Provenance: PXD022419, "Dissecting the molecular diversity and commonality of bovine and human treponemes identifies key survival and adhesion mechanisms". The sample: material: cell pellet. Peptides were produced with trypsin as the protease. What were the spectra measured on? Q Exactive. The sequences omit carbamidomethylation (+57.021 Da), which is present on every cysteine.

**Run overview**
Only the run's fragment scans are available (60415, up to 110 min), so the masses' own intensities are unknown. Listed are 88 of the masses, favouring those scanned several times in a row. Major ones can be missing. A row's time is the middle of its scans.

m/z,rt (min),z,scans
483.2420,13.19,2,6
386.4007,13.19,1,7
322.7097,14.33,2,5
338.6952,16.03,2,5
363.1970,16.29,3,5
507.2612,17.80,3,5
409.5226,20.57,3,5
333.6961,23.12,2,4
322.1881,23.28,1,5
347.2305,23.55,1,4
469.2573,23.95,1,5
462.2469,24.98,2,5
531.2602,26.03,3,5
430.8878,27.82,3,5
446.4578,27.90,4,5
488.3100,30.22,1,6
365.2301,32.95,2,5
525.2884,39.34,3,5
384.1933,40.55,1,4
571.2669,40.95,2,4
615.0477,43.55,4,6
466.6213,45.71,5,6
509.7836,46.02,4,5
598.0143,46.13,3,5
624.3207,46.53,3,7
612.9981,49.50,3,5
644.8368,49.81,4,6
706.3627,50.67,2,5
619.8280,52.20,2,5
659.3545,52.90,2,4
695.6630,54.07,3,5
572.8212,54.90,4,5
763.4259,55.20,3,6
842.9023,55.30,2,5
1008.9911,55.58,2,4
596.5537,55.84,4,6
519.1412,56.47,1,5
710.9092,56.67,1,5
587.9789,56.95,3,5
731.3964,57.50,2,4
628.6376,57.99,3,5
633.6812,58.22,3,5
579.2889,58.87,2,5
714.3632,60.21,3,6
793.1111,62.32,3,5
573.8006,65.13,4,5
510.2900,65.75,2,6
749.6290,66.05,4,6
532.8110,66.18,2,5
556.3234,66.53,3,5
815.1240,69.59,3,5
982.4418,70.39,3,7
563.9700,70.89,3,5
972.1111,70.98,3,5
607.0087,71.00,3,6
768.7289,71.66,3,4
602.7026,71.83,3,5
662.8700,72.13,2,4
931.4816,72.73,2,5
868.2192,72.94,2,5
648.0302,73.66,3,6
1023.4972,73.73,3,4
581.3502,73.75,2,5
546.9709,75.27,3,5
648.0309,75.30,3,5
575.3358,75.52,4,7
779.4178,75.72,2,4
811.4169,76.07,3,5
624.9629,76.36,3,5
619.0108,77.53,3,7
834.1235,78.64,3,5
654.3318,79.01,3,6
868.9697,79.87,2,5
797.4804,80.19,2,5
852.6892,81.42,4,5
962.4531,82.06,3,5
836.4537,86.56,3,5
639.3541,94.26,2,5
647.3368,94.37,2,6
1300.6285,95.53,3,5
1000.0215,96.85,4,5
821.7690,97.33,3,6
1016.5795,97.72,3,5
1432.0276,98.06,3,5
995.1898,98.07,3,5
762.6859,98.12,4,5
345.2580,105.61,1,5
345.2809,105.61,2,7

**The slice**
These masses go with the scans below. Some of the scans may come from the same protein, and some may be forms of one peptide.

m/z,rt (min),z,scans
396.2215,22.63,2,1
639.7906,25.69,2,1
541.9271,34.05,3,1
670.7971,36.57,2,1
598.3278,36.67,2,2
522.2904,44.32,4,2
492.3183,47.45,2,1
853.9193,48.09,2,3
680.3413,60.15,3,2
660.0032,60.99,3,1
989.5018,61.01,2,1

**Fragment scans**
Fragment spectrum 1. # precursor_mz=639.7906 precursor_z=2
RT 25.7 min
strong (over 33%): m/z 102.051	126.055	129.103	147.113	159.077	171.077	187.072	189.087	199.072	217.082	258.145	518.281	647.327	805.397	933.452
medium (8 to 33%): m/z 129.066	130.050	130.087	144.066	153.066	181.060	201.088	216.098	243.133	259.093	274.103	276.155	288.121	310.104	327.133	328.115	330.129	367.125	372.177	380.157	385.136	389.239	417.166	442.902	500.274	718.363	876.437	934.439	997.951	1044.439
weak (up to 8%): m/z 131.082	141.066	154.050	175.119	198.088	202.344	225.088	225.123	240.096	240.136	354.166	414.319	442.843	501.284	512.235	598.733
Matched peaks: 147.113 -> y1 +K; 276.155 -> y2 +E; 389.239 -> y3 +L; 518.281 -> y4 +E; 647.327 -> y5 +E; 718.363 -> y6 +A; 805.397 -> y7 +S; 876.437 -> y8 +A; 933.452 -> y9 +G; 217.082 -> b2 +ES; 129.103 -> y1-H2O; 130.087 -> y1-NH3; 258.145 -> y2-H2O; 500.274 -> y4-H2O; 199.072 -> b2-H2O; 328.115 -> b3-H2O; 385.136 -> b4-H2O; 189.087 -> a2; 129.066 -> internal GA; 131.082 -> internal AS-CO; 141.066 -> internal AS-H2O; 159.077 -> internal AS; 187.072 -> internal EG; 198.088 -> internal GAS-H2O; 201.088 -> internal AE; 216.098 -> internal GAS; 225.123 -> internal EL-H2O; 243.133 -> internal EL; 259.093 -> internal EE; 274.103 -> internal SEG; 288.121 -> internal SAE; 330.129 -> internal AEE; 354.166 -> internal EEL-H2O; 372.177 -> internal EEL
Peptide matches: {"ESEGASAEELEK": 0.99}
Protein: Enoyl-[acyl-carrier-protein] reductase FabK (FUT82_07600, A0AAE6IV95, Treponema phagedenis)

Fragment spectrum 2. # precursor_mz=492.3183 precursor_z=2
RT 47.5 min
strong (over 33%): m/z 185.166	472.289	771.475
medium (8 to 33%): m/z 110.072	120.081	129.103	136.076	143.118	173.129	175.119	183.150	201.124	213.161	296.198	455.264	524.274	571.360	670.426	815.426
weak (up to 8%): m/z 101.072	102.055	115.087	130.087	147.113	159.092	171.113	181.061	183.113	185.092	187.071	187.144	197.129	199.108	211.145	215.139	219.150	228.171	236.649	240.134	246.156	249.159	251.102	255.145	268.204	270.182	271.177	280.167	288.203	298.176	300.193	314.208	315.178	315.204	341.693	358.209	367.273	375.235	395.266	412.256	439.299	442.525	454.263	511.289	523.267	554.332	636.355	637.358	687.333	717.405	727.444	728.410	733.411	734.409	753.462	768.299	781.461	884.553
Matched peaks: 175.119 -> y1 +R; 288.203 -> y2 +L; 375.235 -> y3 +S; 472.289 -> y4 +P; 236.649 -> y4++; 571.360 -> y5 +V; 670.426 -> y6 +V; 771.475 -> y7 +T; 884.553 -> y8 +I; 213.161 -> b2 +VI; 314.208 -> b3 +T; 271.177 -> y2-NH3; 358.209 -> y3-NH3; 455.264 -> y4-NH3; 554.332 -> y5-NH3; 753.462 -> y7-H2O; 296.198 -> b3-H2O; 395.266 -> b4-H2O; 185.166 -> a2; 173.129 -> internal TV-CO; 183.113 -> internal TV-H2O; 185.092 -> internal PS; 187.144 -> internal IT-CO; 197.129 -> internal VP; 201.124 -> internal TV; 215.139 -> internal IT; 280.167 -> internal PSL-H2O; 298.176 -> internal PSL; 300.193 -> internal TVV
Peptide matches: {"VITVVPSLR": 0.99}
Protein: Enoyl-[acyl-carrier-protein] reductase FabK (FUT82_07600, A0AAE6IV95, Treponema phagedenis)

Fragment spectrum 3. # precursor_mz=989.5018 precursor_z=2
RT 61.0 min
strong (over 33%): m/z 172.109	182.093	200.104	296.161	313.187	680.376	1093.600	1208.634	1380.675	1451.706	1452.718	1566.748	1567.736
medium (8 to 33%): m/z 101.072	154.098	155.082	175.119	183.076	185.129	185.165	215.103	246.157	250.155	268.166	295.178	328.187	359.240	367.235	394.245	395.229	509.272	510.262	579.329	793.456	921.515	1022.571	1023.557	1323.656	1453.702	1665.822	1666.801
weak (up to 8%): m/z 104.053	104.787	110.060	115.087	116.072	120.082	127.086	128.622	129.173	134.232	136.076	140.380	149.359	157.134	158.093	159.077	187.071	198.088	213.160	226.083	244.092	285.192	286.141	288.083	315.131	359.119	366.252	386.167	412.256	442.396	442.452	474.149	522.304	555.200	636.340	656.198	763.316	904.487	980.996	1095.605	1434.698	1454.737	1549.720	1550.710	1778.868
Matched peaks: 175.119 -> y1 +R; 246.157 -> y2 +A; 359.240 -> y3 +L; 522.304 -> y4 +Y; 579.329 -> y5 +G; 680.376 -> y6 +T; 793.456 -> y7 +I; 921.515 -> y8 +Q; 1022.571 -> y9 +T; 1093.600 -> y10 +A; 1208.634 -> y11 +D; 1323.656 -> y12 +D; 1380.675 -> y13 +G; 1451.706 -> y14 +A; 1566.748 -> y15 +D; 1665.822 -> y16 +V; 200.104 -> b2 +QA; 313.187 -> b3 +L; 412.256 -> b4 +V; 158.093 -> y1-NH3; 904.487 -> y8-NH3; 1434.698 -> y14-NH3; 1549.720 -> y15-NH3; 182.093 -> b2-H2O; 183.076 -> b2-NH3; 295.178 -> b3-H2O; 296.161 -> b3-NH3; 394.245 -> b4-H2O; 395.229 -> b4-NH3; 509.272 -> b5-H2O; 510.262 -> b5-NH3; 101.072 -> a1; 172.109 -> a2; 285.192 -> a3; 980.996 -> p-NH3++; 157.134 -> internal AL-CO; 159.077 -> internal TG; 185.129 -> internal AL; 185.165 -> internal LV-CO; 187.071 -> internal DA; 213.160 -> internal LV; 215.103 -> internal VD; 244.092 -> internal DAG; 286.141 -> internal VDA; 288.083 -> internal GDD; 328.187 -> internal LVD; 359.119 -> internal DAGD; 136.076 -> imm. Y; 1452.718 -> y14 iso1; 1550.710 -> y15-NH3 iso1
Peptide matches: {"QALVDAGDDATQITGYLAR": 0.99}
Protein: Enoyl-[acyl-carrier-protein] reductase FabK (FUT82_07600, A0AAE6IV95, Treponema phagedenis)

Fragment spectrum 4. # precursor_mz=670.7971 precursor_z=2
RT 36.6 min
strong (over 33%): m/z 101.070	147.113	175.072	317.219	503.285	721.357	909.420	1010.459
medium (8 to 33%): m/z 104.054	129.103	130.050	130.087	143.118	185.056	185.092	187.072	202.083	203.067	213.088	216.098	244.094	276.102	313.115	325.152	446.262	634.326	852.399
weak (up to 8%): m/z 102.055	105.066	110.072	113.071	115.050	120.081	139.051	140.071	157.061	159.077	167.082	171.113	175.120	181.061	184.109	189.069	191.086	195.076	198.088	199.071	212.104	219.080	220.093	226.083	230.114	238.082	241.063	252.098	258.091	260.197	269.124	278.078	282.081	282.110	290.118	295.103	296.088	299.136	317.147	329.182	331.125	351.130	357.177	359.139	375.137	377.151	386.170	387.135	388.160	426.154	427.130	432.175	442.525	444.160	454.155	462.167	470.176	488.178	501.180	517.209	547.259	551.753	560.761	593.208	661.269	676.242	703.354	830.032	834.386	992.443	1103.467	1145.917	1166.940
Matched peaks: 147.113 -> y1 +K; 260.197 -> y2 +I; 317.219 -> y3 +G; 446.262 -> y4 +E; 503.285 -> y5 +G; 634.326 -> y6 +M; 721.357 -> y7 +S; 852.399 -> y8 +M; 909.420 -> y9 +G; 1010.459 -> y10 +T; 203.067 -> b2 +DS; 331.125 -> b3 +Q; 432.175 -> b4 +T; 129.103 -> y1-H2O; 130.087 -> y1-NH3; 703.354 -> y7-H2O; 834.386 -> y8-H2O; 560.761 -> y11-H2O++; 185.056 -> b2-H2O; 313.115 -> b3-H2O; 175.072 -> a2; 143.118 -> internal GI-CO; 159.077 -> internal TG; 171.113 -> internal GI; 187.072 -> internal GE; 189.069 -> internal GM; 191.086 -> internal MS-CO; 198.088 -> internal SQ-H2O; 212.104 -> internal QT-H2O; 216.098 -> internal SQ; 219.080 -> internal MS; 226.083 -> internal GEG-H2O; 230.114 -> internal QT; 244.094 -> internal GEG; 258.091 -> internal GMS-H2O; 276.102 -> internal GMS; 290.118 -> internal TGM; 299.136 -> internal SQT-H2O; 317.147 -> internal SQT; 357.177 -> internal GEGI; 375.137 -> internal MGEG; 377.151 -> internal TGMS; 101.070 -> imm. Q; 102.055 -> imm. E; 104.054 -> imm. M
Peptide matches: {"DSQTGMSMGEGIK": 0.99}
Protein: ATP synthase subunit C (FUT82_06435, A0A0B7GQS0, Treponema phagedenis)

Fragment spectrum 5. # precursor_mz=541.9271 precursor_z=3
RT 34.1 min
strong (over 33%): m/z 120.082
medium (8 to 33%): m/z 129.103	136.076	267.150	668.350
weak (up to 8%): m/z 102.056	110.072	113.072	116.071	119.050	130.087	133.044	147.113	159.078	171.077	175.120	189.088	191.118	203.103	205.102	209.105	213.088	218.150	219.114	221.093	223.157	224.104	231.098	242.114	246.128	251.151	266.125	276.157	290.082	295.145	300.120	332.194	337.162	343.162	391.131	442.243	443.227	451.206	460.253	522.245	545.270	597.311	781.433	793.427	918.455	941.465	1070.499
Matched peaks: 147.113 -> y1 +K; 218.150 -> y2 +A; 332.194 -> y3 +N; 460.253 -> y4 +Q; 597.311 -> y5 +H; 668.350 -> y6 +A; 781.433 -> y7 +I; 941.465 -> y8 +C; 1070.499 -> y9 +E; 295.145 -> b2 +FF; 129.103 -> y1-H2O; 130.087 -> y1-NH3; 442.243 -> y4-H2O; 443.227 -> y4-NH3; 267.150 -> a2; 159.078 -> internal AS; 171.077 -> internal ST-H2O; 189.088 -> internal ST; 191.118 -> internal FA-CO; 203.103 -> internal TE-CO; 209.105 -> internal AH; 213.088 -> internal TE-H2O; 219.114 -> internal FA; 231.098 -> internal TE; 266.125 -> internal HQ; 290.082 -> internal EC; 337.162 -> internal AHQ; 391.131 -> internal TEC; 451.206 -> internal AHQN; 102.056 -> imm. E; 110.072 -> imm. H; 120.082 -> imm. F; 133.044 -> imm. C(cam)
Peptide matches: {"FFASTECIAHQNAK": 0.99}
Protein: Enoyl-[acyl-carrier-protein] reductase FabK (FUT82_07600, A0AAE6IV95, Treponema phagedenis)

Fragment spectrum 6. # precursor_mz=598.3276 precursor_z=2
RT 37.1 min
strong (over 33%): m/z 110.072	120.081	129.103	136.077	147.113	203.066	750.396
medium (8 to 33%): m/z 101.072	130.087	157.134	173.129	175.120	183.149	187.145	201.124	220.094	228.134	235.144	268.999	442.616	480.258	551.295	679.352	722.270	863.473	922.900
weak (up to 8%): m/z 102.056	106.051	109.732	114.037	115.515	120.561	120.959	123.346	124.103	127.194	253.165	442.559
Matched peaks: 106.051 -> y1 +S; 220.094 -> y2 +N; 480.258 -> b4; 551.295 -> b5 +A; 679.352 -> b6 +Q; 750.396 -> b7 +A; 863.473 -> b8 +L; 203.066 -> y2-NH3; 187.145 -> a2; 101.072 -> imm. Q; 110.072 -> imm. H
Peptide matches: {"TLQHAQALLNS": 0.99}
Protein: Enoyl-[acyl-carrier-protein] reductase FabK (FUT82_07600, A0AAE6IV95, Treponema phagedenis)

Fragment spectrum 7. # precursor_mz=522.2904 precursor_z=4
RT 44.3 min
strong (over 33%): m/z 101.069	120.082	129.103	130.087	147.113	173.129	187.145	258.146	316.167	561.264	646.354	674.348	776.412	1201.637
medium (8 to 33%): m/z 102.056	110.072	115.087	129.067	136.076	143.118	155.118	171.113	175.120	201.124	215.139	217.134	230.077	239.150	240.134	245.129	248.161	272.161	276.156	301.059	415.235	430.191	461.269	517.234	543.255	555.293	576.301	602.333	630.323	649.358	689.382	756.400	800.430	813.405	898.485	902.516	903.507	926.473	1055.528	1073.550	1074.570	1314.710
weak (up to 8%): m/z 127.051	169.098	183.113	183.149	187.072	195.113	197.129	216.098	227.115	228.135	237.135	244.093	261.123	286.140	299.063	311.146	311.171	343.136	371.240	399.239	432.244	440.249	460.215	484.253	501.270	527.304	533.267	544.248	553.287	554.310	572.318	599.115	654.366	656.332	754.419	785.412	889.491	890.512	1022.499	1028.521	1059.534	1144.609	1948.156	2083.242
Matched peaks: 147.113 -> y1 +K; 276.156 -> y2 +E; 649.358 -> y5 +PYI; 902.516 -> y7 +PR; 1144.609 -> y10 +AGN; 1201.637 -> y11 +G; 1314.710 -> y12 +L; 572.318 -> b5; 129.103 -> y1-H2O; 130.087 -> y1-NH3; 258.146 -> y2-H2O; 239.150 -> b2-H2O; 240.134 -> b2-NH3; 169.098 -> b3-NH3++; 484.253 -> b4-NH3; 554.310 -> b5-H2O; 555.293 -> b5-NH3; 654.366 -> b6-NH3; 754.419 -> b7-H2O; 101.069 -> a1; 272.161 -> internal AVT; 316.167 -> internal PFA; 415.235 -> internal PFAV; 756.400 -> internal PRPYIE; 102.056 -> imm. E; 120.082 -> imm. F; 136.076 -> imm. Y
Peptide matches: {"QKPFAVTLGAGNPRPYIEK": 0.90}
Protein: Enoyl-[acyl-carrier-protein] reductase FabK (FUT82_07600, A0AAE6IV95, Treponema phagedenis)
Likely also present: SRDTTILSLDNVTK/3 at m/z 521.62, with 248.161 -> y2; 460.215 -> b4; 461.269 -> y4; 561.264 -> b5; 576.301 -> y5; 674.348 -> b6; 689.382 -> y6; 776.412 -> y7

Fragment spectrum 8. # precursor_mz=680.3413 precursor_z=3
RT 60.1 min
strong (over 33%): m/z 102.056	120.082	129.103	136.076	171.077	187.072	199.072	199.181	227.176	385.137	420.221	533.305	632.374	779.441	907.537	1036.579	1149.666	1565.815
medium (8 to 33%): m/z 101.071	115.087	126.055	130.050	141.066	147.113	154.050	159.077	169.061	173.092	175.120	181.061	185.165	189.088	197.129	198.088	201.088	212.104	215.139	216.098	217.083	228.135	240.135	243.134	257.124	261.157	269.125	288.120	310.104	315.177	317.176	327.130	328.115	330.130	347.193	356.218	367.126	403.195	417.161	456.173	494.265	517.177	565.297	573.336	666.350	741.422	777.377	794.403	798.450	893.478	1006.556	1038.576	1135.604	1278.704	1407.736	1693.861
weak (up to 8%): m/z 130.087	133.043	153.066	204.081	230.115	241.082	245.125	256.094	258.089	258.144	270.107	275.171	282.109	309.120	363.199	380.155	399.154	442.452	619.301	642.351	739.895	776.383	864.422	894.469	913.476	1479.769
Relative to scan 1, the neutral mass is about 760.44 Da heavier. Shared peaks include scan 1's b2. Shifted by that mass: scan 1's y1 to 907.537 (y8 here), y2 to 1036.579 (y9 here), y3 to 1149.666 (y10 here), y4 to 1278.704 (y11 here), y5 to 1407.736 (y12 here).
Matched peaks: 175.120 -> y1 +R; 363.199 -> y3 +TS; 420.221 -> y4 +G; 533.305 -> y5 +I; 632.374 -> y6 +V; 779.441 -> y7 +F; 907.537 -> y8 +K; 1036.579 -> y9 +E; 1149.666 -> y10 +L; 1278.704 -> y11 +E; 1407.736 -> y12 +E; 739.895 -> y13++ +A; 1565.815 -> y14 +S; 1693.861 -> y16 +GA; 565.297 -> y16+++; 217.083 -> b2 +ES; 245.125 -> y2-NH3; 403.195 -> y4-NH3; 199.072 -> b2-H2O; 328.115 -> b3-H2O; 385.137 -> b4-H2O; 456.173 -> b5-H2O; 102.056 -> a1; 189.088 -> a2; 141.066 -> internal AS-H2O; 159.077 -> internal AS; 169.061 -> internal EG-H2O; 173.092 -> internal AE-CO; 187.072 -> internal EG; 198.088 -> internal GAS-H2O; 201.088 -> internal AE; 212.104 -> internal ASA-H2O; 215.139 -> internal EL-CO; 216.098 -> internal GAS; 230.115 -> internal ASA; 240.135 -> internal EK-H2O; 243.134 -> internal EL; 258.144 -> internal EK; 270.107 -> internal SAE-H2O; 288.120 -> internal SAE; 330.130 -> internal AEE; 417.161 -> internal SAEE; 120.082 -> imm. F
Peptide matches: {"ESEGASAEELEKFVIGTSR": 0.99}
Protein: Enoyl-[acyl-carrier-protein] reductase FabK (FUT82_07600, A0AAE6IV95, Treponema phagedenis)
Likely also present: KDDFISSIGYDGPAAIVDR/3 at m/z 680.34, with 573.336 -> y5; 741.422 -> y7; 798.450 -> y8; 913.476 -> y9

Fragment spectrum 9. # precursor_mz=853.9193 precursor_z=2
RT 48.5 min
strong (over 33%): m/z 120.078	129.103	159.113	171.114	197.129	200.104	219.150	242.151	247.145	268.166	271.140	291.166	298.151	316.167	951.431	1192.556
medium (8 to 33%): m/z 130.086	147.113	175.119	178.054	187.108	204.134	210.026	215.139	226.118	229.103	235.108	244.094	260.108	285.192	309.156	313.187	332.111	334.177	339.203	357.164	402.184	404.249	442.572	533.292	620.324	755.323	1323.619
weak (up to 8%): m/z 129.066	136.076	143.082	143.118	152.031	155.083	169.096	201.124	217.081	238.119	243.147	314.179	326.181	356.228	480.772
Matched peaks: 147.113 -> y1 +K; 204.134 -> y2 +G; 291.166 -> y3 +S; 404.249 -> y4 +L; 533.292 -> y5 +E; 620.324 -> y6 +S; 951.431 -> y9 +SED; 1192.556 -> y12 +GAI; 1323.619 -> y13 +M; 171.114 -> b2 +IG; 242.151 -> b3 +A; 313.187 -> b4 +A; 129.103 -> y1-H2O; 130.086 -> y1-NH3; 187.108 -> y2-NH3; 143.118 -> a2; 285.192 -> a4; 200.104 -> internal GAA; 260.108 -> internal AMG; 271.140 -> internal GAAA; 332.111 -> internal SED
Peptide matches: {"IGAAAMGAISEDSELSGK": 0.99}
Protein: ATP synthase subunit C (FUT82_06435, A0A0B7GQS0, Treponema phagedenis)

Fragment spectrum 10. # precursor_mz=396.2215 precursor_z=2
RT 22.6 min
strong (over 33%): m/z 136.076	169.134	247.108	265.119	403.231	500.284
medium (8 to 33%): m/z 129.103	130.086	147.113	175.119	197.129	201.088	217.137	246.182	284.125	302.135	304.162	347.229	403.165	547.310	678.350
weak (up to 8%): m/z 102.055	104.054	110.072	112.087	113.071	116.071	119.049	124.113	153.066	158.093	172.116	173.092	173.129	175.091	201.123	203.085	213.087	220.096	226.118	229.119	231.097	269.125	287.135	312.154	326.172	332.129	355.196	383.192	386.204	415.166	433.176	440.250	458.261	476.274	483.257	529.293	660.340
Matched peaks: 147.113 -> y1 +K; 246.182 -> y2 +V; 347.229 -> y3 +T; 476.274 -> y4 +E; 547.310 -> y5 +A; 678.350 -> y6 +M; 129.103 -> y1-H2O; 130.086 -> y1-NH3; 458.261 -> y4-H2O; 660.340 -> y6-H2O; 217.137 -> a2; 102.055 -> imm. E; 104.054 -> imm. M
Peptide matches: {"IMAETVK": 0.99}
Protein: Enoyl-[acyl-carrier-protein] reductase FabK (FUT82_07600, A0AAE6IV95, Treponema phagedenis)

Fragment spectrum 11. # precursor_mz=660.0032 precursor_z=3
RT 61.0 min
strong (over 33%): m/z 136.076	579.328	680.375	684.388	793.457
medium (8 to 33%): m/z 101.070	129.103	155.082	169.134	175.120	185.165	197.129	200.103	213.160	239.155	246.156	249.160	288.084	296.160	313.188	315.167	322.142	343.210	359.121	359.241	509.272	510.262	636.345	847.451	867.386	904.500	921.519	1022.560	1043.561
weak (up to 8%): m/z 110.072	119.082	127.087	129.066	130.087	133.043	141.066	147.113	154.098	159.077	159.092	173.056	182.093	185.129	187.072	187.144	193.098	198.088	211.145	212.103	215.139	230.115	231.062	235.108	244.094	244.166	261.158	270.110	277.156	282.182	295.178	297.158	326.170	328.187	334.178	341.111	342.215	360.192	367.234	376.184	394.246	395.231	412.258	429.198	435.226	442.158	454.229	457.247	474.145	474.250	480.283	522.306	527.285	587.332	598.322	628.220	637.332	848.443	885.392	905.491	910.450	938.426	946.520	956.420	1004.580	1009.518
The same neutral mass as scan 3, at another charge and at about the same time. Shared peaks include scan 3's y2, y3, y4, y5, y6, y7, y8 and y9.
Matched peaks: 175.120 -> y1 +R; 246.156 -> y2 +A; 359.241 -> y3 +L; 522.306 -> y4 +Y; 579.328 -> y5 +G; 680.375 -> y6 +T; 793.457 -> y7 +I; 921.519 -> y8 +Q; 1022.560 -> y9 +T; 200.103 -> b2 +QA; 313.188 -> b3 +L; 412.258 -> b4 +V; 527.285 -> b5 +D; 598.322 -> b6 +A; 885.392 -> b9 +GDD; 342.215 -> y3-NH3; 904.500 -> y8-NH3; 182.093 -> b2-H2O; 295.178 -> b3-H2O; 296.160 -> b3-NH3; 394.246 -> b4-H2O; 395.231 -> b4-NH3; 509.272 -> b5-H2O; 510.262 -> b5-NH3; 637.332 -> b7-H2O; 867.386 -> b9-H2O; 938.426 -> b10-H2O; 101.070 -> a1; 129.066 -> internal AG; 141.066 -> internal TG-H2O; 159.077 -> internal TG; 173.056 -> internal GD; 185.129 -> internal AL; 185.165 -> internal LV-CO; 187.072 -> internal DA; 187.144 -> internal IT-CO; 197.129 -> internal IT-H2O; 212.103 -> internal TQ-H2O; 213.160 -> internal LV; 215.139 -> internal IT; 230.115 -> internal TQ; 231.062 -> internal DD; 244.094 -> internal DAG; 288.084 -> internal GDD; 322.142 -> internal TGY; 328.187 -> internal LVD; 334.178 -> internal GYL; 359.121 -> internal DAGD; 435.226 -> internal ITGY; 136.076 -> imm. Y
Peptide matches: {"QALVDAGDDATQITGYLAR": 0.99}
Protein: Enoyl-[acyl-carrier-protein] reductase FabK (FUT82_07600, A0AAE6IV95, Treponema phagedenis)
Likely also present: LYPVYPLAMPR/2 at m/z 660.37, with 277.156 -> b2; 474.250 -> y4; 587.332 -> y5; 636.345 -> b5; 684.388 -> y6; 847.451 -> y7; 946.520 -> y8

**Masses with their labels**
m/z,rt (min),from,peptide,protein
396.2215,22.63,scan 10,IMAETVK,Enoyl-[acyl-carrier-protein] reductase FabK (A0AAE6IV95)
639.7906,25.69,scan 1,ESEGASAEELEK,Enoyl-[acyl-carrier-protein] reductase FabK (A0AAE6IV95)
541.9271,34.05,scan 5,FFASTECIAHQNAK,Enoyl-[acyl-carrier-protein] reductase FabK (A0AAE6IV95)
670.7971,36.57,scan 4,DSQTGMSMGEGIK,ATP synthase subunit C (A0A0B7GQS0)
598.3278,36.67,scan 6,TLQHAQALLNS,Enoyl-[acyl-carrier-protein] reductase FabK (A0AAE6IV95)
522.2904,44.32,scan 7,QKPFAVTLGAGNPRPYIEK,Enoyl-[acyl-carrier-protein] reductase FabK (A0AAE6IV95)
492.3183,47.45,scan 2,VITVVPSLR,Enoyl-[acyl-carrier-protein] reductase FabK (A0AAE6IV95)
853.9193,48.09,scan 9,IGAAAMGAISEDSELSGK,ATP synthase subunit C (A0A0B7GQS0)
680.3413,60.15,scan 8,ESEGASAEELEKFVIGTSR,Enoyl-[acyl-carrier-protein] reductase FabK (A0AAE6IV95)
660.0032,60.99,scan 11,QALVDAGDDATQITGYLAR,Enoyl-[acyl-carrier-protein] reductase FabK (A0AAE6IV95)
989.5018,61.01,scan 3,QALVDAGDDATQITGYLAR,Enoyl-[acyl-carrier-protein] reductase FabK (A0AAE6IV95)

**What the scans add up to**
- Scans 1, 2, 3, 5, 6, 7, 8, 10 and 11: 8 peptides of Enoyl-[acyl-carrier-protein] reductase FabK (FUT82_07600, A0AAE6IV95, Treponema phagedenis). These scans cover residues 87-105, 113-121, 194-226, 244-262 and 297-314 of its 314 residues.
- Scans 4 and 9: 2 peptides of ATP synthase subunit C (FUT82_06435, A0A0B7GQS0, Treponema phagedenis). These scans cover residues 22-34 and 56-73 of its 98 residues.